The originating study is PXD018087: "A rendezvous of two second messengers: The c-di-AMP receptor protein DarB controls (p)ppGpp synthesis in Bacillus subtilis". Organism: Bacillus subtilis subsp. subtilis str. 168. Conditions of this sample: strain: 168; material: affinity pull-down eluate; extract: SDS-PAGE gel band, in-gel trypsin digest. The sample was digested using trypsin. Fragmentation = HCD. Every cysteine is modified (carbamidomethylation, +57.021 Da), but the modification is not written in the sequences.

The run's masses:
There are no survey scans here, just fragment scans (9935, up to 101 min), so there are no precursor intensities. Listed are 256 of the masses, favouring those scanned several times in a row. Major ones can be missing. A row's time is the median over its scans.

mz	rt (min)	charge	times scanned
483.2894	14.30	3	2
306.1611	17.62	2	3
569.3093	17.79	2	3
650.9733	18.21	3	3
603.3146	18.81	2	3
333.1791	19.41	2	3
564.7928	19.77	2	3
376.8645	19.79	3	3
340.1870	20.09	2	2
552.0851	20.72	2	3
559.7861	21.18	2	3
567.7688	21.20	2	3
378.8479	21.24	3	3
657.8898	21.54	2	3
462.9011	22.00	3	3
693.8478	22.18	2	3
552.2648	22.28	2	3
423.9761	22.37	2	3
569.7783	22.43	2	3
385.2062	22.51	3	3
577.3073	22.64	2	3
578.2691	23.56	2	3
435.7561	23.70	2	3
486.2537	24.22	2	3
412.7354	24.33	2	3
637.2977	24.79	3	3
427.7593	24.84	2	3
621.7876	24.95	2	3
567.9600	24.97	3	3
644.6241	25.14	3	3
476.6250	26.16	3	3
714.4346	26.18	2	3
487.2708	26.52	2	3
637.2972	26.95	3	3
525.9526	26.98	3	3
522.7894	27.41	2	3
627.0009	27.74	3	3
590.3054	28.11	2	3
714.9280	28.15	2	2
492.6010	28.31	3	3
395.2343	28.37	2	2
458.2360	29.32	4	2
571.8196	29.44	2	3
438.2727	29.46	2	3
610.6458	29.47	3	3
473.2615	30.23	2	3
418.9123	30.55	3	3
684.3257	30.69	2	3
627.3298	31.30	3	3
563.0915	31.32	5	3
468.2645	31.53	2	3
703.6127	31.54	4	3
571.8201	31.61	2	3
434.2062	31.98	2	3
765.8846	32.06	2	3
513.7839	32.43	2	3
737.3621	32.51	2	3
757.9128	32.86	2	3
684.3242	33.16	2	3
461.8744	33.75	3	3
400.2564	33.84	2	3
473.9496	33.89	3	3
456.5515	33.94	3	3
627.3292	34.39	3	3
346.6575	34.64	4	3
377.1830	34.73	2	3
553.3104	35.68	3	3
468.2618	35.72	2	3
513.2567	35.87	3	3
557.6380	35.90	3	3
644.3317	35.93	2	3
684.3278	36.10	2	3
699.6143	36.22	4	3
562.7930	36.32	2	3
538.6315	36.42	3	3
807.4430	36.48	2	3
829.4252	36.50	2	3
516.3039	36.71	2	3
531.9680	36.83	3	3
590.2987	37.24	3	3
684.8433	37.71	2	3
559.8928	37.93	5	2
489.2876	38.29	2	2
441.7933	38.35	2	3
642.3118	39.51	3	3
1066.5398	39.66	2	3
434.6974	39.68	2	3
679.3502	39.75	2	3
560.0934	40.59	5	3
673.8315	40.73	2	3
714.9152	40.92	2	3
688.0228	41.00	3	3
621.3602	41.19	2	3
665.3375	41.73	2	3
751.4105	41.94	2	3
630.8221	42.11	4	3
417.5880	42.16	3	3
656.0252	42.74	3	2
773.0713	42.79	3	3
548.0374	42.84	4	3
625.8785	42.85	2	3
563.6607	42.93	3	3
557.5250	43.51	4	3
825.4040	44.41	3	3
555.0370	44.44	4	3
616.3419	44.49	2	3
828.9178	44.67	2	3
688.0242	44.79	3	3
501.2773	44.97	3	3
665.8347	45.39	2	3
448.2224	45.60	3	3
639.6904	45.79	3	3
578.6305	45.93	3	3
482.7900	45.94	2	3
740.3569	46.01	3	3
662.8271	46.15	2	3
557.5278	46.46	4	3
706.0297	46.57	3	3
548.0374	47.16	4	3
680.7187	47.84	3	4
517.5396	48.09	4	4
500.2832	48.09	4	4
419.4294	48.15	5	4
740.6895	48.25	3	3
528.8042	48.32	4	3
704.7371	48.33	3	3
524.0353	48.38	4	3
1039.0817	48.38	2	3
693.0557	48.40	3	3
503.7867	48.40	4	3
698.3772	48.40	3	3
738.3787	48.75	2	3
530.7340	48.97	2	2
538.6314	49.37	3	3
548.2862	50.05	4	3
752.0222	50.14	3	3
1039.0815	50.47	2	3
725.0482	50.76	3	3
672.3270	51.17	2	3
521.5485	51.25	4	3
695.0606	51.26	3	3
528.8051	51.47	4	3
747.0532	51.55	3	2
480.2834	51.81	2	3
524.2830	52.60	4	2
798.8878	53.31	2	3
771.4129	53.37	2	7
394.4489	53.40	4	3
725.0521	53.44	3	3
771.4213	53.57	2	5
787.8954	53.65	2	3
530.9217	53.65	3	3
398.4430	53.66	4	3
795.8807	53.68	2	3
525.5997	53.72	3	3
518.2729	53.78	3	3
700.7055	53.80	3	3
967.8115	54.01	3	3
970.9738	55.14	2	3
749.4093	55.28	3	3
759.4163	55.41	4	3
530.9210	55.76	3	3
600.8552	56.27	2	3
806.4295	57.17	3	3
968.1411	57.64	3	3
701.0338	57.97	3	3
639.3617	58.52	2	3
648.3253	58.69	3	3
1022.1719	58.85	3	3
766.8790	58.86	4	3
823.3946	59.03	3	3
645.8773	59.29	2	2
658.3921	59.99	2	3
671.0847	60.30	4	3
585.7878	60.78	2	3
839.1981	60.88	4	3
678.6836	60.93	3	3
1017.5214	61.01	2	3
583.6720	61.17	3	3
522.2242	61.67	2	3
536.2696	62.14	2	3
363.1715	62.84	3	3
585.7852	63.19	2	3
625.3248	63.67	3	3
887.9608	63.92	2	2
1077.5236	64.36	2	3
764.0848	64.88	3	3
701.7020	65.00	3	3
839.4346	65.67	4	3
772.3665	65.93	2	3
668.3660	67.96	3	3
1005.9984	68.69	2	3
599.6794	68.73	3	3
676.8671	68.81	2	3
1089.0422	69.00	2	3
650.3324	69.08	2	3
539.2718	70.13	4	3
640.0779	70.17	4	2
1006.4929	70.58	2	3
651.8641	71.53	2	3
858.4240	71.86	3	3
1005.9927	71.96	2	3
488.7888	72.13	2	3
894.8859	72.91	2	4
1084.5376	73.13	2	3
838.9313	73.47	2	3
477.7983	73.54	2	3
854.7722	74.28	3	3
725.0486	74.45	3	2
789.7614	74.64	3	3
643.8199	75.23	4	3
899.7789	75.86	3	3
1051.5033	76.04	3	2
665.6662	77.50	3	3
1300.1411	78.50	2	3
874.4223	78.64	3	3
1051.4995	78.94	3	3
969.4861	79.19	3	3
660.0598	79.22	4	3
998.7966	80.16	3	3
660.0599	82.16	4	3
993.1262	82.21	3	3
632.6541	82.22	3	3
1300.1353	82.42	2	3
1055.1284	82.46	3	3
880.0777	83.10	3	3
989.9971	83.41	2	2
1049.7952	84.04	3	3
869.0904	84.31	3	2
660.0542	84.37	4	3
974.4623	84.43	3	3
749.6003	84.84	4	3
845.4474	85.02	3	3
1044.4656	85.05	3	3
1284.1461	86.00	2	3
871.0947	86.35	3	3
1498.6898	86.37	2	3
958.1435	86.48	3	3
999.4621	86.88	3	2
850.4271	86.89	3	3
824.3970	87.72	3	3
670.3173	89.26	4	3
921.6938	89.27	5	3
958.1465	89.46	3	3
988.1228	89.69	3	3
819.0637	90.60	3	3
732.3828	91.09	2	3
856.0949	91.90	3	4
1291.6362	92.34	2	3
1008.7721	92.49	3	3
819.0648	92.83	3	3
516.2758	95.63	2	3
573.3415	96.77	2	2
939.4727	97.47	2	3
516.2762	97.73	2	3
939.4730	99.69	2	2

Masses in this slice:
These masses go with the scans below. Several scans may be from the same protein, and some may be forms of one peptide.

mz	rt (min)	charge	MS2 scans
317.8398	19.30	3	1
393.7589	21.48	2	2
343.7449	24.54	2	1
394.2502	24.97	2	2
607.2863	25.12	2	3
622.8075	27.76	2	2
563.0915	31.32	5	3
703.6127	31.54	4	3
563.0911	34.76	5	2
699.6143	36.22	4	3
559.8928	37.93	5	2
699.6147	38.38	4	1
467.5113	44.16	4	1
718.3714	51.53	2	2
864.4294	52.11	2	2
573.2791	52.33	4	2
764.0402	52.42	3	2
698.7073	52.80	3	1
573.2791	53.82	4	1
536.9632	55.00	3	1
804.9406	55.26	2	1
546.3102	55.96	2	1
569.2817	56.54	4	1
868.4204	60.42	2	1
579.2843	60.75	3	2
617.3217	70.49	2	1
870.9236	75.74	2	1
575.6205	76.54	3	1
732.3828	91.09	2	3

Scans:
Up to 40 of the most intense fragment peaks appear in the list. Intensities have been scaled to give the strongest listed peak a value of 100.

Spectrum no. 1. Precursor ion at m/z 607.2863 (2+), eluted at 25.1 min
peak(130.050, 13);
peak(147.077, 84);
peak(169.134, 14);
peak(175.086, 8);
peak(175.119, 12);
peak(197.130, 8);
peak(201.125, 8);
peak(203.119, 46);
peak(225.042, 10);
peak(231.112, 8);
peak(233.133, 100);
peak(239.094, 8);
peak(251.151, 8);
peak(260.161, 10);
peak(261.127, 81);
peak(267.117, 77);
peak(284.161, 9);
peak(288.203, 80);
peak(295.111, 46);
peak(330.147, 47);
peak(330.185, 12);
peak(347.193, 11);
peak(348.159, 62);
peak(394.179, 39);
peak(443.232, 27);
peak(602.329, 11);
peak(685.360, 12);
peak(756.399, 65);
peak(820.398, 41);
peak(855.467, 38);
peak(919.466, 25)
Rank 1: M[Oxidation]FVAM[Oxidation]AQDIR (probable)
Fragment ions:
175.119 y1+
288.203 y2+
602.329 y5+
820.398 y7+
919.466 y8+
295.111 b2+
394.179 b3+
685.360 y6-CH4SO+
756.399 y7-CH4SO+
855.467 y8-CH4SO+
231.112 b2-CH4SO+
267.117 a2+

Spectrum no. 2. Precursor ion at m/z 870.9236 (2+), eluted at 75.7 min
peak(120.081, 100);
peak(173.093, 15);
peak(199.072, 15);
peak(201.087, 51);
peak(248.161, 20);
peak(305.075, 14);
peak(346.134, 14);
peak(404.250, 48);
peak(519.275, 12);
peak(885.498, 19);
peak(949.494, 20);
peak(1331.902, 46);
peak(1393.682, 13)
Rank 1: EAFSEEVAM[Oxidation]LVDGVTK (probable)
Fragment ions:
248.161 y2+
404.250 y4+
519.275 y5+
949.494 y9+
1393.682 y13+
201.087 b2+
885.498 y9-CH4SO+
173.093 a2+
120.081 imm. F

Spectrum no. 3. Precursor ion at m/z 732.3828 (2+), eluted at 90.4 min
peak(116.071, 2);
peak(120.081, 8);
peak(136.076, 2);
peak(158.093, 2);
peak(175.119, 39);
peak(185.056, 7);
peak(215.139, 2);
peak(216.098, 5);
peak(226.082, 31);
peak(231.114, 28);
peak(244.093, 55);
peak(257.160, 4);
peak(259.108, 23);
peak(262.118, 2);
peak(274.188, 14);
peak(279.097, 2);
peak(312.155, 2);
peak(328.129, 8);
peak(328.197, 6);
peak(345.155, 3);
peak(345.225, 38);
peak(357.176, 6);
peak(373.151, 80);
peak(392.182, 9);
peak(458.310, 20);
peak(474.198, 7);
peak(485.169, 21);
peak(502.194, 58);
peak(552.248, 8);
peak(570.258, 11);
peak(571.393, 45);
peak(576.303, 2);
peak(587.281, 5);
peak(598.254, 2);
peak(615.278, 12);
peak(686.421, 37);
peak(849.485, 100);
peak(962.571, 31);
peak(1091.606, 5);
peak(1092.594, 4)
Rank 1: [Gln->pyro-Glu]-QFNEIYDLLAVR (confident)
Fragment ions:
175.119 y1+
274.188 y2+
345.225 y3+
458.310 y4+
571.393 y5+
686.421 y6+
849.485 y7+
962.571 y8+
1091.606 y9+
259.108 b2+
373.151 b3+
502.194 b4+
615.278 b5+
158.093 y1-NH3+
257.160 y2-NH3+
328.197 y3-NH3+
485.169 b4-NH3+
598.254 b5-NH3+
231.114 a2+
345.155 a3+
474.198 a4+
587.281 a5+
216.098 int. NE-CO
226.082 int. NE-H2O
244.093 int. NE
262.118 int. FN
279.097 int. YD
357.176 int. NEI
392.182 int. IYD
120.081 imm. F
136.076 imm. Y

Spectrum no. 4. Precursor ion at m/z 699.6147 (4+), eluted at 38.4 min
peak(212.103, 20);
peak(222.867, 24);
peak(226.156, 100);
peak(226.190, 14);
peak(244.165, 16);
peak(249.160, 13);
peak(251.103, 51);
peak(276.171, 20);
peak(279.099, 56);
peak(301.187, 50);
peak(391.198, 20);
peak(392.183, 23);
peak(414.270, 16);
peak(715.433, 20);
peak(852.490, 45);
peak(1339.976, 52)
Rank 1: FKDYIAM[Oxidation]PKPNMYQSLHTTVIGPK (possible); or FKDYIAMPKPNM[Oxidation]YQSLHTTVIGPK (possible)
Localization is not certain.
Fragment ions for the first candidate:
244.165 y2+
301.187 y3+
414.270 y4+
715.433 y7+
852.490 y8+
276.171 b2+
391.198 b3+
226.156 y2-H2O+
392.183 int. DYI

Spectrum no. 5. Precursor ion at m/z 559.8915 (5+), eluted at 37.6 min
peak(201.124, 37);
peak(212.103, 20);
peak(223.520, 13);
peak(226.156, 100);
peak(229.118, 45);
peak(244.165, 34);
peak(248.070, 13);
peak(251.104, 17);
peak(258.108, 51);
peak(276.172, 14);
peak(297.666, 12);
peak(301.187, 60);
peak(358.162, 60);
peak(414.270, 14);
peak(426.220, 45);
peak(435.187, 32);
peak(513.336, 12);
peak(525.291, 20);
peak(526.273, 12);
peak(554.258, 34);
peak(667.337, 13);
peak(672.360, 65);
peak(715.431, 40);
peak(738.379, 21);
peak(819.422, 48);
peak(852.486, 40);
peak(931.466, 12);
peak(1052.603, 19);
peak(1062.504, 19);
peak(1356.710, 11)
Rank 1: FKDYIAMPKPNM[Oxidation]YQSLHTTVIGPK (possible); or FKDYIAM[Oxidation]PKPNMYQSLHTTVIGPK (possible)
Localization is not certain.
Fragment ions for the first candidate:
244.165 y2+
301.187 y3+
414.270 y4+
513.336 y5+
715.431 y7+
852.486 y8+
1052.603 y10+
672.360 y12++
276.172 b2+
554.258 b4+
667.337 b5+
738.379 b6+
226.156 y2-H2O+

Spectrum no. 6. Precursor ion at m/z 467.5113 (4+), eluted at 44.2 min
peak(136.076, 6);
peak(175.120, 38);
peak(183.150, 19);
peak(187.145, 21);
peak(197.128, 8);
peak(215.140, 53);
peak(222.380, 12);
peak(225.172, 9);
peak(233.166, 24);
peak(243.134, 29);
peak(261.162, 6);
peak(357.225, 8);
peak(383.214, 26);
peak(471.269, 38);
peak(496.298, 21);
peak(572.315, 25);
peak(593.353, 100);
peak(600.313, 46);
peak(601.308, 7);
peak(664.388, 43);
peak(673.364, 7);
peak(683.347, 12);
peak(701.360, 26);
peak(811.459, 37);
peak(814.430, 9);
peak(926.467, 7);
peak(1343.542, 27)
Rank 1: RISNETLEIFAPLAHR (confident)
Fragment ions:
175.120 y1+
383.214 y3+
496.298 y4+
593.353 y5+
664.388 y6+
811.459 y7+
357.225 b3+
471.269 b4+
600.313 b5+
701.360 b6+
683.347 b6-H2O+
926.467 b8-NH3+
572.315 a5+
673.364 a6+
187.145 int. TL-CO
197.128 int. TL-H2O
215.140 int. TL
233.166 int. IF-CO
243.134 int. LE
261.162 int. IF

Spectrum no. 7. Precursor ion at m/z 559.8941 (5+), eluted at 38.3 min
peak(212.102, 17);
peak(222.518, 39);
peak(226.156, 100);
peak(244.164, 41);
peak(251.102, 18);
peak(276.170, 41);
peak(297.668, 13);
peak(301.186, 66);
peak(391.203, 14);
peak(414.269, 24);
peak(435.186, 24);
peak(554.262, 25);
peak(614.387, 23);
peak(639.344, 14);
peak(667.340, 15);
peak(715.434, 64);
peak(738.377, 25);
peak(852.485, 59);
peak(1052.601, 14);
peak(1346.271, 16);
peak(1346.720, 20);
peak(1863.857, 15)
Rank 1: FKDYIAMPKPNM[Oxidation]YQSLHTTVIGPK (possible); or FKDYIAM[Oxidation]PKPNMYQSLHTTVIGPK (possible)
Localization is not certain.
Fragment ions for the first candidate:
244.164 y2+
301.186 y3+
414.269 y4+
614.387 y6+
715.434 y7+
852.485 y8+
1052.601 y10+
276.170 b2+
391.203 b3+
554.262 b4+
667.340 b5+
738.377 b6+
639.344 a5+
212.102 int. PN

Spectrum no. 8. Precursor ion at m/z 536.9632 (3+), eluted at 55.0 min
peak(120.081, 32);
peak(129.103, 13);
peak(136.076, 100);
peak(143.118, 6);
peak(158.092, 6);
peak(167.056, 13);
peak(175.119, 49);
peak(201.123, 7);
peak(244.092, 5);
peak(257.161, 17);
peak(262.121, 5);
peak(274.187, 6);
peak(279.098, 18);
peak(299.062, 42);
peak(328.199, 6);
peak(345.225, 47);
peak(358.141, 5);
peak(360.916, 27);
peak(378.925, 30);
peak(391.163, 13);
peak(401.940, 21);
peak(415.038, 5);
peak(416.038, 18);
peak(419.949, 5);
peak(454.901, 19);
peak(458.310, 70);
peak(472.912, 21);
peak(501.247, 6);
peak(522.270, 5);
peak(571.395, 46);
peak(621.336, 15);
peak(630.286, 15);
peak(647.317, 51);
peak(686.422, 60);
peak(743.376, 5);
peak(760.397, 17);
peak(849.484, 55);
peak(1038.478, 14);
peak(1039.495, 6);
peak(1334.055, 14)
Relative to scan 3, the neutral mass is about 145.12 Da heavier. Recurring here: scan 3's y1+, y2+, y3+, y4+, y5+, y6+ and y7+. Moved by the same mass: scan 3's b4+ to 647.317 (b5+ here), b5+ to 760.397 (b6+ here).
Rank 1: KQFNEIYDLLAVR (confident)
Fragment ions:
175.119 y1+
274.187 y2+
345.225 y3+
458.310 y4+
571.395 y5+
686.422 y6+
849.484 y7+
257.161 b2+
647.317 b5+
760.397 b6+
158.092 y1-NH3+
328.199 y3-NH3+
501.247 b4-NH3+
630.286 b5-NH3+
743.376 b6-NH3+
244.092 int. NE
262.121 int. FN
279.098 int. YD
391.163 int. FNE
120.081 imm. F
136.076 imm. Y

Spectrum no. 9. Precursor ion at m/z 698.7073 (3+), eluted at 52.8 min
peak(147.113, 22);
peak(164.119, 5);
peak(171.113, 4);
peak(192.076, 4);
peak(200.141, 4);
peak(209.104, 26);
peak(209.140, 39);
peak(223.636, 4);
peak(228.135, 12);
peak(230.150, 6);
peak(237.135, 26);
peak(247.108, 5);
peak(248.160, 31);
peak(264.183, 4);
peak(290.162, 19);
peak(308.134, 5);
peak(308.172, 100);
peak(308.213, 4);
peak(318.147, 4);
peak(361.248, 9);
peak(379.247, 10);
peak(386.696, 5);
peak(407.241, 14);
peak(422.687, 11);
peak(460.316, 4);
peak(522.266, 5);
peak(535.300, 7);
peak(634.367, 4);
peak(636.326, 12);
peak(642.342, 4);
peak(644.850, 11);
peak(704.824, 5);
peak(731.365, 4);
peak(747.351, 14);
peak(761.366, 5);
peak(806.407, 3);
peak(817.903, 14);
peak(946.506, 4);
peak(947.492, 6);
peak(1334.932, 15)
Rank 1: unassigned

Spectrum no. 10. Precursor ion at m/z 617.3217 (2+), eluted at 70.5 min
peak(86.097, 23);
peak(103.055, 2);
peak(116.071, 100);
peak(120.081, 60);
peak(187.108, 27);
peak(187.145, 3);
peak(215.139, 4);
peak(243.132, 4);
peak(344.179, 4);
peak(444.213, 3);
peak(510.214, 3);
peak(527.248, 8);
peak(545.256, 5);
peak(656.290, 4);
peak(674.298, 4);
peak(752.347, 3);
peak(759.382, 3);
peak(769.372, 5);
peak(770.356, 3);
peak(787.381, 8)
Rank 1: ISNETLEIFAP (confident)
Fragment ions:
116.071 y1+
187.108 y2+
444.213 b4+
545.256 b5+
787.381 b7+
527.248 b5-H2O+
769.372 b7-H2O+
770.356 b7-NH3+
187.145 int. TL-CO
215.139 int. TL
243.132 int. LE
86.097 imm. L/I
120.081 imm. F

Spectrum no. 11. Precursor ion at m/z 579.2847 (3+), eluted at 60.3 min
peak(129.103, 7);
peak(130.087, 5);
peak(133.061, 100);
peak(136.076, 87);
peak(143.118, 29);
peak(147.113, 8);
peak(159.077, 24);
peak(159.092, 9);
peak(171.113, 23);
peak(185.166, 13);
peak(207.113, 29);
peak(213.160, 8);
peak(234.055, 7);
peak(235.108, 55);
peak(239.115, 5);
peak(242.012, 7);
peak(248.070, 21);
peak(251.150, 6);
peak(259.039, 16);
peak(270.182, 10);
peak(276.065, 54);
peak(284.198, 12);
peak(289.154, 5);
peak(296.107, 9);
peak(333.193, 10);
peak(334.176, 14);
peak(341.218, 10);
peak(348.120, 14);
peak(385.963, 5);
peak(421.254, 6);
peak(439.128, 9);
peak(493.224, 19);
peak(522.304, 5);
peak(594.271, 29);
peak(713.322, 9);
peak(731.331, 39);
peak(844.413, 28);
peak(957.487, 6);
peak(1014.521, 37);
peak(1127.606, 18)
Rank 1: DCYAVLGIIHTCWK (confident)
Fragment ions:
147.113 y1+
333.193 y2+
493.224 y3+
594.271 y4+
731.331 y5+
844.413 y6+
1014.521 y8+
1127.606 y9+
276.065 b2+
439.128 b3+
129.103 y1-H2O+
130.087 y1-NH3+
713.322 y5-H2O+
248.070 a2+
143.118 int. AV-CO
171.113 int. AV
185.166 int. VL-CO
207.113 int. YA-CO
213.160 int. VL
235.108 int. YA
239.115 int. HT
251.150 int. IH
270.182 int. VLG
284.198 int. AVL
334.176 int. YAV
341.218 int. AVLG
421.254 int. GIIH
136.076 imm. Y
159.092 imm. W

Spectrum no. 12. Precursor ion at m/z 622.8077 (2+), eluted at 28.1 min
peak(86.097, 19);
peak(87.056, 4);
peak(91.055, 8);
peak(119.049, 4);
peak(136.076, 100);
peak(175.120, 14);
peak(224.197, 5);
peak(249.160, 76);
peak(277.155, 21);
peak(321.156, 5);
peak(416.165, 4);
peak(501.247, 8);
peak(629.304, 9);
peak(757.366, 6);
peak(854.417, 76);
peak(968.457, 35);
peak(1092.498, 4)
Rank 1: YLNPQQYYR (confident)
Fragment ions:
175.120 y1+
501.247 y3+
629.304 y4+
757.366 y5+
854.417 y6+
968.457 y7+
277.155 b2+
321.156 y2-NH3+
249.160 a2+
86.097 imm. L/I
87.056 imm. N
136.076 imm. Y

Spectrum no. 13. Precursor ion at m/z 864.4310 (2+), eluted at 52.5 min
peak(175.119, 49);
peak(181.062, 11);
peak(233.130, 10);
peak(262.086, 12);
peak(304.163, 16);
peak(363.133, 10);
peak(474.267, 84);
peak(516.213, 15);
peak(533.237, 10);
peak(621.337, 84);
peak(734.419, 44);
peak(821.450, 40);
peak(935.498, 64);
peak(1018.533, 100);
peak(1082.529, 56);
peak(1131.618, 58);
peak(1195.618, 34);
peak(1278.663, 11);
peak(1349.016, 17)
Rank 1: unknown

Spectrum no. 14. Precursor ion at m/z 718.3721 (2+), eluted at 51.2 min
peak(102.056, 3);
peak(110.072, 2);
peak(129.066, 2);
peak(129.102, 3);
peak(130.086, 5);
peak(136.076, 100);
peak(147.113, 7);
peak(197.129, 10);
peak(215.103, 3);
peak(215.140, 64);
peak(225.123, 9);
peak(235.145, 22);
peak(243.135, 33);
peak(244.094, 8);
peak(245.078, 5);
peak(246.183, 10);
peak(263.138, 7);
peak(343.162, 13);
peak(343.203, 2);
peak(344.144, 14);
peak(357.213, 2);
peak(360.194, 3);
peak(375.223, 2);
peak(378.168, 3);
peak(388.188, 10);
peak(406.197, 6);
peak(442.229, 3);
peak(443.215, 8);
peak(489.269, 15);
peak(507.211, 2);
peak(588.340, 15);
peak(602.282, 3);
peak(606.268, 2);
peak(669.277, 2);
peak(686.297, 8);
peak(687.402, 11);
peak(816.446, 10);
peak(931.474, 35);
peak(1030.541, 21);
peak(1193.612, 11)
Rank 1: ELYVDEVVNEVK (confident)
Fragment ions:
147.113 y1+
246.183 y2+
375.223 y3+
489.269 y4+
588.340 y5+
687.402 y6+
816.446 y7+
931.474 y8+
1030.541 y9+
1193.612 y10+
243.135 b2+
406.197 b3+
129.102 y1-H2O+
130.086 y1-NH3+
357.213 y3-H2O+
225.123 b2-H2O+
388.188 b3-H2O+
602.282 b5-H2O+
102.056 a1+
215.140 a2+
215.103 int. VD
235.145 int. YV-CO
244.094 int. NE
245.078 int. DE
263.138 int. YV
343.162 int. VNE
344.144 int. VDE
378.168 int. YVD
442.229 int. EVVN
443.215 int. VDEV
507.211 int. YVDE
136.076 imm. Y

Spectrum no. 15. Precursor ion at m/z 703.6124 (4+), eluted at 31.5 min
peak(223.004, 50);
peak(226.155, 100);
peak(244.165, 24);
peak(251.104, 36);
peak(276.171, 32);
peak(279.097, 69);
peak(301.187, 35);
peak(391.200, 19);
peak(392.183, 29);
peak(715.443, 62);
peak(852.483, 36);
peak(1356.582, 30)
Rank 1: FKDYIAM[Oxidation]PKPNM[Oxidation]YQSLHTTVIGPK (probable)
Fragment ions:
244.165 y2+
301.187 y3+
715.443 y7+
852.483 y8+
276.171 b2+
391.200 b3+
226.155 y2-H2O+
392.183 int. DYI

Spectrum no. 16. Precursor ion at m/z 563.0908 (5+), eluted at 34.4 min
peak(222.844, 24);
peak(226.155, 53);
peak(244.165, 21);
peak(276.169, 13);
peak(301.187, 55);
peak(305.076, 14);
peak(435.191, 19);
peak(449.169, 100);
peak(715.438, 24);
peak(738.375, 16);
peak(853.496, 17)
The same neutral mass as scan 15, in a different charge state, but 3 min later. The peaks in common include scan 15's b2+, y2+, y3+ and y7+.
Rank 1: FKDYIAM[Oxidation]PKPNM[Oxidation]YQSLHTTVIGPK (possible)
Fragment ions:
244.165 y2+
301.187 y3+
715.438 y7+
276.169 b2+
738.375 b6+
226.155 y2-H2O+

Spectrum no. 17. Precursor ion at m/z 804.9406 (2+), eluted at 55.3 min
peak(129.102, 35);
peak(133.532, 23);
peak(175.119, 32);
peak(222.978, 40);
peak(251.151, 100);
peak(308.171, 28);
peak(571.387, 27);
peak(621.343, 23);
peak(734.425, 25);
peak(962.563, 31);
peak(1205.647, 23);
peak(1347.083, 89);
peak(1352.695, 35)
Compared with scan 3, the neutral mass is about 145.12 Da heavier. Recurring here: scan 3's y1+, y5+ and y8+.
Rank 1: KQFNEIYDLLAVR (probable)
Fragment ions:
175.119 y1+
571.387 y5+
962.563 y8+
1205.647 y10+
1352.695 y11+

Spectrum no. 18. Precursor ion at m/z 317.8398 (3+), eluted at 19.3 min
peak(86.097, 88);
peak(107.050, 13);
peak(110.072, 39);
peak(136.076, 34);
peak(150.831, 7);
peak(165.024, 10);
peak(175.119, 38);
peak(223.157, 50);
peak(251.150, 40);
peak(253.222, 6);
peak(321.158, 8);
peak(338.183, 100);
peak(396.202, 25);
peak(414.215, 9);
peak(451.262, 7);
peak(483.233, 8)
Rank 1: HIYSIYR (confident)
Fragment ions:
175.119 y1+
338.183 y2+
451.262 y3+
251.150 b2+
414.215 b3+
321.158 y2-NH3+
396.202 b3-H2O+
483.233 b4-H2O+
223.157 a2+
86.097 imm. L/I
110.072 imm. H
136.076 imm. Y

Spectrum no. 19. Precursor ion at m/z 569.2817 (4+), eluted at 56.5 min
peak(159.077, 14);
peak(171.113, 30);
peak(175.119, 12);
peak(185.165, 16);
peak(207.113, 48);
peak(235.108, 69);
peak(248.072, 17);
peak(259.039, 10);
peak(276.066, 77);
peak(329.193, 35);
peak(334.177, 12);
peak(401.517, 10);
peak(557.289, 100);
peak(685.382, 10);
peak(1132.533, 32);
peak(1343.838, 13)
Relative to scan 11, this peptide measures about 538.27 Da heavier. The peaks in common include that scan's b2+. Moved by the same mass: that scan's y1+ to 685.382 (y6+ here), y4+ to 1132.533 (y9+ here).
Rank 1: DCYAVLGIIHTCWKPMPGR (probable)
Fragment ions:
175.119 y1+
329.193 y3+
557.289 y5+
685.382 y6+
1132.533 y9+
276.066 b2+
248.072 a2+
171.113 int. AV
207.113 int. YA-CO
235.108 int. YA
334.177 int. YAV

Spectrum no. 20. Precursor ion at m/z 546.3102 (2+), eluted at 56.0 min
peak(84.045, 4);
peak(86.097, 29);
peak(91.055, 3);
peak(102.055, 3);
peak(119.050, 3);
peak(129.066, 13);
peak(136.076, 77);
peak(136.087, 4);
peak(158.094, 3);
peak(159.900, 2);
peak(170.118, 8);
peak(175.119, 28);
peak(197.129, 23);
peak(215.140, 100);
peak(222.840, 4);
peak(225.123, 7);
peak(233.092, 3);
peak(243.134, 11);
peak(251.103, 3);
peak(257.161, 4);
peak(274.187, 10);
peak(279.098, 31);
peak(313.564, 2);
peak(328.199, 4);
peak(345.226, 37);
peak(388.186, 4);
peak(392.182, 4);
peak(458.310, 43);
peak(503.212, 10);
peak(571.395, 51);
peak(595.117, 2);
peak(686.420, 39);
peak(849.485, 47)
Compared with scan 8, this peptide measures about 517.26 Da lighter. Shared peaks include that scan's y1+, y2+, y3+, y4+, y5+, y6+ and y7+. Moved by the same mass: scan 8's b6+ to 243.134 (b2+ here).
Rank 1: EIYDLLAVR (confident)
Fragment ions:
175.119 y1+
274.187 y2+
345.226 y3+
458.310 y4+
571.395 y5+
686.420 y6+
849.485 y7+
243.134 b2+
158.094 y1-NH3+
257.161 y2-NH3+
328.199 y3-NH3+
225.123 b2-H2O+
388.186 b3-H2O+
503.212 b4-H2O+
102.055 a1+
215.140 a2+
251.103 int. YD-CO
279.098 int. YD
392.182 int. IYD
84.045 imm. E-H2O
86.097 imm. L/I
136.076 imm. Y

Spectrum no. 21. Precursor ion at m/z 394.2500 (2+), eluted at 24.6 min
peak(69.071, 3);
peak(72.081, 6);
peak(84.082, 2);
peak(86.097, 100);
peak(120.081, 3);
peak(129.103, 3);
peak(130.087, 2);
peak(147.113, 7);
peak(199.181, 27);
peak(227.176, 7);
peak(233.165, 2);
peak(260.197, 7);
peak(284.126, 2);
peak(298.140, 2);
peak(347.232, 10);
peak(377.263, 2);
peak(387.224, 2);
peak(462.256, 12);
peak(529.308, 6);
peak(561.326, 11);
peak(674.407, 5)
Rank 1: ILVN[Deamidated]SIK (confident)
Fragment ions:
147.113 y1+
260.197 y2+
347.232 y3+
462.256 y4+
561.326 y5+
674.407 y6+
227.176 b2+
129.103 y1-H2O+
130.087 y1-NH3+
199.181 a2+
72.081 imm. V
84.082 imm. K-NH3
86.097 imm. L/I

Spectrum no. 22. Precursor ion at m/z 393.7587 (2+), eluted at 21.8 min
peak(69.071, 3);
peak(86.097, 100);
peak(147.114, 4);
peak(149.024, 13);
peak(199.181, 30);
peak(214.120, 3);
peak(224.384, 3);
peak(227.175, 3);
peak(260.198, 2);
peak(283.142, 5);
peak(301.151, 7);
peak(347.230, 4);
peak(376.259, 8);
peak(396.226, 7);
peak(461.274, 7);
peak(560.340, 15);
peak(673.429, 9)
Compared with scan 21, this peptide measures about 0.98 Da lighter. The peaks in common include that scan's b2+, y1+, y2+ and y3+. Shifted by that mass: that scan's y4+ to 461.274, y5+ to 560.340, y6+ to 673.429.
Rank 1: ILVNSIK (confident)
Fragment ions:
147.114 y1+
260.198 y2+
347.230 y3+
461.274 y4+
560.340 y5+
673.429 y6+
227.175 b2+
199.181 a2+
214.120 int. VN
283.142 int. VNS-H2O
301.151 int. VNS
86.097 imm. L/I

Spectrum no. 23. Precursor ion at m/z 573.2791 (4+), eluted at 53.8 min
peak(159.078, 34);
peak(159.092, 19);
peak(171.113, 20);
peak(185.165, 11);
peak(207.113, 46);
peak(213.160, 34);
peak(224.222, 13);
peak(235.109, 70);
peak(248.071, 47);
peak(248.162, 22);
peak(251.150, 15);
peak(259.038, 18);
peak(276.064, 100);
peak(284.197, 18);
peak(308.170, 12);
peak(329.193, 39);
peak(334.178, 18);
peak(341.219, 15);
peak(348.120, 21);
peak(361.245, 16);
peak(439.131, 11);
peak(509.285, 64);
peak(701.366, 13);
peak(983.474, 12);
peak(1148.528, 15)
Against scan 19, this peptide measures about 15.99 Da heavier. The peaks in common include that scan's b2+ and y3+. Moved by the same mass: scan 19's y6+ to 701.366, y9+ to 1148.528.
Rank 1: DCYAVLGIIHTCWKPM[Oxidation]PGR (probable)
Fragment ions:
329.193 y3+
701.366 y6+
1148.528 y9+
276.064 b2+
439.131 b3+
509.285 y5-CH4SO+
248.071 a2+
284.197 int. AVL
334.178 int. YAV
341.219 int. AVLG
159.092 imm. W

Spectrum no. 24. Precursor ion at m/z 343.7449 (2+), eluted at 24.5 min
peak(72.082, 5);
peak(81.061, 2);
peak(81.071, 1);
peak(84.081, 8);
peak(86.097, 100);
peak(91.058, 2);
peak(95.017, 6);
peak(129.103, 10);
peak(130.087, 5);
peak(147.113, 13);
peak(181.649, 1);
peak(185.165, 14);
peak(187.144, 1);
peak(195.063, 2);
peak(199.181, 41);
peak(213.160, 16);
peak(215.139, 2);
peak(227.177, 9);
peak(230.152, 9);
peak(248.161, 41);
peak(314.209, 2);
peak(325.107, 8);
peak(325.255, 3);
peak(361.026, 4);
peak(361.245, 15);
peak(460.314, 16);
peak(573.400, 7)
Rank 1: no reliable match

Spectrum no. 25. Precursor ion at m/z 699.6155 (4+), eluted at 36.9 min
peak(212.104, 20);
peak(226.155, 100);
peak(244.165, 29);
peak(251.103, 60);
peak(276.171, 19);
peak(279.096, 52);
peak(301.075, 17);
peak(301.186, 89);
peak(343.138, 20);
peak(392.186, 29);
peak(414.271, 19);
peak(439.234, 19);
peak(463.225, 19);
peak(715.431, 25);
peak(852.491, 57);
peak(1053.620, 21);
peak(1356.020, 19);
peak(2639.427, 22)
Rank 1: FKDYIAM[Oxidation]PKPNMYQSLHTTVIGPK (possible); or FKDYIAMPKPNM[Oxidation]YQSLHTTVIGPK (possible)
Localization is not certain.
Fragment ions for the first candidate:
244.165 y2+
301.186 y3+
414.271 y4+
715.431 y7+
852.491 y8+
276.171 b2+
226.155 y2-H2O+

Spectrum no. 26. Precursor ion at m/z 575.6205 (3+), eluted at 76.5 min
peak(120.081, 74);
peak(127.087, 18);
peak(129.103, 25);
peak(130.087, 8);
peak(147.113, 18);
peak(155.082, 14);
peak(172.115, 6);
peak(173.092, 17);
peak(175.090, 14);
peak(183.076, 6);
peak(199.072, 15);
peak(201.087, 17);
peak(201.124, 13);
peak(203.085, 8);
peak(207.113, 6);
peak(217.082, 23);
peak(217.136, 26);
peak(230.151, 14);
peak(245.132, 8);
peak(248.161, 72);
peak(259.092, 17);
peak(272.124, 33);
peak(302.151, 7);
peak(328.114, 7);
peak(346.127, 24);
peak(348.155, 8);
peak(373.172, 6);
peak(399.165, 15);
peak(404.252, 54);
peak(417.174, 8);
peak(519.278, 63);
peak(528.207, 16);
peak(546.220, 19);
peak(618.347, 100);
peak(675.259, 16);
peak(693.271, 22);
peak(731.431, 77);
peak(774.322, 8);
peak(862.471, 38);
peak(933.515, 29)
Relative to scan 2, the neutral mass is about 15.99 Da lighter. The peaks in common include that scan's b2+, y2+, y4+ and y5+. Moved by the same mass: that scan's y9+ to 933.515.
Rank 1: EAFSEEVAMLVDGVTK (confident)
Fragment ions:
147.113 y1+
248.161 y2+
404.252 y4+
519.278 y5+
618.347 y6+
731.431 y7+
862.471 y8+
933.515 y9+
201.087 b2+
348.155 b3+
693.271 b6+
129.103 y1-H2O+
130.087 y1-NH3+
230.151 y2-H2O+
183.076 b2-H2O+
417.174 b4-H2O+
546.220 b5-H2O+
675.259 b6-H2O+
173.092 a2+
175.090 int. AM-CO
199.072 int. SE-H2O
201.124 int. VT
203.085 int. AM
217.082 int. SE
217.136 int. ML-CO
245.132 int. ML
259.092 int. EE
272.124 int. VDG
302.151 int. VAM
328.114 int. SEE-H2O
346.127 int. SEE
373.172 int. DGVT
120.081 imm. F

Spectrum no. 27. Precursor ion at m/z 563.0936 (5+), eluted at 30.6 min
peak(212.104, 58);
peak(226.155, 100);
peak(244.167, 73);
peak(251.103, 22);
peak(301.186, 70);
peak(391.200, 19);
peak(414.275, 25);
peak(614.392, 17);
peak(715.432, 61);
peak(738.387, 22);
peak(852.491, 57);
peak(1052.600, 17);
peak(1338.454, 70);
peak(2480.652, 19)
Same neutral mass as scan 15, at another charge. Recurring here: scan 15's b3+, y2+, y3+, y7+ and y8+.
Rank 1: FKDYIAM[Oxidation]PKPNM[Oxidation]YQSLHTTVIGPK (probable)
Fragment ions:
244.167 y2+
301.186 y3+
414.275 y4+
614.392 y6+
715.432 y7+
852.491 y8+
1052.600 y10+
391.200 b3+
738.387 b6+
226.155 y2-H2O+
212.104 int. PN

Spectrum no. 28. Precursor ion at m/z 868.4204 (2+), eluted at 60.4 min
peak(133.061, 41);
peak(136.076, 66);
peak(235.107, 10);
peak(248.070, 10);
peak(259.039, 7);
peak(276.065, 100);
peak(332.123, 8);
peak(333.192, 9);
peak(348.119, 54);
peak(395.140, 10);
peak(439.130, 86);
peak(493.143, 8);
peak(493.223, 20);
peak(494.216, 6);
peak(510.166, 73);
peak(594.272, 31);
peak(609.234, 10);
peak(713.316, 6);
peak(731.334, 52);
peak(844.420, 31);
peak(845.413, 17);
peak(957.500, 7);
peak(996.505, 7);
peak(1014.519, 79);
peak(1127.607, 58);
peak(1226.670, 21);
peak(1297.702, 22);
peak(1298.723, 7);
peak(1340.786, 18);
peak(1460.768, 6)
Same neutral mass as scan 11, in a different charge state and at about the same time. Shared peaks include that scan's b3+, y2+, y3+, y4+, y5+, y6+, y8+ and y9+.
Rank 1: DCYAVLGIIHTCWK (confident)
Fragment ions:
333.192 y2+
493.223 y3+
594.272 y4+
731.334 y5+
844.420 y6+
957.500 y7+
1014.519 y8+
1127.607 y9+
1226.670 y10+
1297.702 y11+
1460.768 y12+
276.065 b2+
439.130 b3+
510.166 b4+
609.234 b5+
713.316 y5-H2O+
996.505 y8-H2O+
248.070 a2+
235.107 int. YA
395.140 int. CYA
136.076 imm. Y

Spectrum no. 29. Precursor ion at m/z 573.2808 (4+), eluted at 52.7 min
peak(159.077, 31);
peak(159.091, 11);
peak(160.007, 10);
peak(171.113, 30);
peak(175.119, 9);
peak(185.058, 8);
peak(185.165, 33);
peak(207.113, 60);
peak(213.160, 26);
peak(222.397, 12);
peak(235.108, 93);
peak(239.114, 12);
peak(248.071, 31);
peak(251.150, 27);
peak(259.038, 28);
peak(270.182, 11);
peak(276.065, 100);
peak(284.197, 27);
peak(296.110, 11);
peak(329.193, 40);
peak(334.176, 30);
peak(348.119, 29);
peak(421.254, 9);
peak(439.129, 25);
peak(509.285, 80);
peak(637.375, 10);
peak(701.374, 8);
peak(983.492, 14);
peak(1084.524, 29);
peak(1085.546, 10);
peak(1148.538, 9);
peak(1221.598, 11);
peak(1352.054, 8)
Same precursor as scan 23. Recurring here: that scan's b2+, b3+, y3+, y6+ and y9+.
Rank 1: DCYAVLGIIHTCWKPM[Oxidation]PGR (probable)
Fragment ions:
175.119 y1+
329.193 y3+
701.374 y6+
1148.538 y9+
276.065 b2+
439.129 b3+
509.285 y5-CH4SO+
637.375 y6-CH4SO+
983.492 y8-CH4SO+
1221.598 y10-CH4SO+
248.071 a2+
270.182 int. VLG
284.197 int. AVL
334.176 int. YAV
421.254 int. GIIH
159.091 imm. W

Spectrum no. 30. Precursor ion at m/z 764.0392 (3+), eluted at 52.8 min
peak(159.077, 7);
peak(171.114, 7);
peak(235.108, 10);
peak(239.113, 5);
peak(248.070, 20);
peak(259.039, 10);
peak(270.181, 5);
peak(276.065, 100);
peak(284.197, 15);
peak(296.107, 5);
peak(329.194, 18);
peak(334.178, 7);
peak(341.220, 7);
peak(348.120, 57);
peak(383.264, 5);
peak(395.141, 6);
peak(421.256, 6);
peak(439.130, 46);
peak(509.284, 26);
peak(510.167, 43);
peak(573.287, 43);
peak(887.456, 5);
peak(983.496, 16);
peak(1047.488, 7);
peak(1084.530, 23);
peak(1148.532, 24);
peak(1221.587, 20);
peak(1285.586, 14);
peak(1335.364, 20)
The same neutral mass as scan 29, in a different charge state and at about the same time. Recurring here: scan 29's b2+, b3+, y3+ and y9+.
Rank 1: DCYAVLGIIHTCWKPM[Oxidation]PGR (confident)
Fragment ions:
329.194 y3+
573.287 y5+
887.456 y7+
1047.488 y8+
1148.532 y9+
1285.586 y10+
276.065 b2+
439.130 b3+
510.167 b4+
509.284 y5-CH4SO+
983.496 y8-CH4SO+
248.070 a2+
171.114 int. AV
235.108 int. YA
239.113 int. HT
270.181 int. VLG
284.197 int. AVL
334.178 int. YAV
341.220 int. AVLG
383.264 int. VLGI
395.141 int. CYA
421.256 int. GIIH

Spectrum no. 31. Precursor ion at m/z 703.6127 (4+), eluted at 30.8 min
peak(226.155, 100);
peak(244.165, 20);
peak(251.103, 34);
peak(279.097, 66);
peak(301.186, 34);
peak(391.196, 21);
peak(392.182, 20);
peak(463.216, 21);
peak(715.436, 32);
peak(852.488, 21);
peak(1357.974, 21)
Same precursor as scan 15. Shared peaks include scan 15's b3+, y2+, y3+, y7+ and y8+.
Rank 1: FKDYIAM[Oxidation]PKPNM[Oxidation]YQSLHTTVIGPK (possible)
Fragment ions:
244.165 y2+
301.186 y3+
715.436 y7+
852.488 y8+
391.196 b3+
226.155 y2-H2O+
392.182 int. DYI
463.216 int. DYIA

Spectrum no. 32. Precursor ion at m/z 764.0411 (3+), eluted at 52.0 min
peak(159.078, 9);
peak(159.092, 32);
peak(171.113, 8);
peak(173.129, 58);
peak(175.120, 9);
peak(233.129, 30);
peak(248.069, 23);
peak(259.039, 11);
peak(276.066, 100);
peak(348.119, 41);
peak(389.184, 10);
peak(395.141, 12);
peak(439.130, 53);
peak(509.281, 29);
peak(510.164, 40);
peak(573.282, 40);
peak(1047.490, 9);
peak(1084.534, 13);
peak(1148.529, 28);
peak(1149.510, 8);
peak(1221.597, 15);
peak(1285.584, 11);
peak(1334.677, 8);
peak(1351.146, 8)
Same precursor as scan 30. Shared peaks include that scan's b2+, b3+, b4+, y5+, y8+, y9+ and y10+.
Rank 1: DCYAVLGIIHTCWKPM[Oxidation]PGR (probable)
Fragment ions:
175.120 y1+
573.282 y5+
1047.490 y8+
1148.529 y9+
1285.584 y10+
276.066 b2+
439.130 b3+
510.164 b4+
509.281 y5-CH4SO+
1084.534 y9-CH4SO+
1221.597 y10-CH4SO+
1334.677 y11-CH4SO+
248.069 a2+
171.113 int. AV
395.141 int. CYA
159.092 imm. W

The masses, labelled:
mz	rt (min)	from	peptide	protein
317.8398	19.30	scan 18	HIYSIYR	relA
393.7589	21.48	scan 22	ILVNSIK	relA
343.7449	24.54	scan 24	unassigned	-
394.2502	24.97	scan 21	ILVN[Deamidated]SIK	relA
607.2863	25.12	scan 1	M[Oxidation]FVAM[Oxidation]AQDIR	relA
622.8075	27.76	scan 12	YLNPQQYYR	relA
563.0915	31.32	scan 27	FKDYIAM[Oxidation]PKPNM[Oxidation]YQSLHTTVIGPK	relA
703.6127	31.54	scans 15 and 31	FKDYIAM[Oxidation]PKPNM[Oxidation]YQSLHTTVIGPK	relA
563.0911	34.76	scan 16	FKDYIAM[Oxidation]PKPNM[Oxidation]YQSLHTTVIGPK (uncertain)	relA, if the peptide is right
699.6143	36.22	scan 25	FKDYIAM[Oxidation]PKPNMYQSLHTTVIGPK (site uncertain)	relA
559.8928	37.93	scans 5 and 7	FKDYIAMPKPNM[Oxidation]YQSLHTTVIGPK (site uncertain)	relA
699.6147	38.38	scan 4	FKDYIAM[Oxidation]PKPNMYQSLHTTVIGPK (site uncertain)	relA
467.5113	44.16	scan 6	RISNETLEIFAPLAHR	relA
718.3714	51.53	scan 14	ELYVDEVVNEVK	relA
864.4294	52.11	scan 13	unassigned	-
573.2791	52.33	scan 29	DCYAVLGIIHTCWKPM[Oxidation]PGR	relA
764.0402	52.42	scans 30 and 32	DCYAVLGIIHTCWKPM[Oxidation]PGR	relA
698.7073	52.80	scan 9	unassigned	-
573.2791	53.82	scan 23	DCYAVLGIIHTCWKPM[Oxidation]PGR	relA
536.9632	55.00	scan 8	KQFNEIYDLLAVR	relA
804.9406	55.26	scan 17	KQFNEIYDLLAVR	relA
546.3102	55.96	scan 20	EIYDLLAVR	relA
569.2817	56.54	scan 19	DCYAVLGIIHTCWKPMPGR	relA
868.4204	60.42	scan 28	DCYAVLGIIHTCWK	relA
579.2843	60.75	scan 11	DCYAVLGIIHTCWK	relA
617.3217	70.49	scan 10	ISNETLEIFAP	relA
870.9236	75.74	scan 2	EAFSEEVAM[Oxidation]LVDGVTK	relA
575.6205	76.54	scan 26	EAFSEEVAMLVDGVTK	relA
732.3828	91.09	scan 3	[Gln->pyro-Glu]-QFNEIYDLLAVR	relA

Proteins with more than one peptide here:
- Scans 1, 2, 3, 4, 5, 6, 7, 8, 10, 11, 12, 14, 15, 17, 18, 19, 20, 21, 22, 23, 25, 26, 27, 28, 29, 30 and 32: 14 peptides of GTP pyrophosphokinase (relA, O54408). These scans cover residues 92-107, 127-136, 162-177, 194-202, 215-226, 244-250 and 257-319 of its 734 residues. Scans 16 and 31 may belong here too.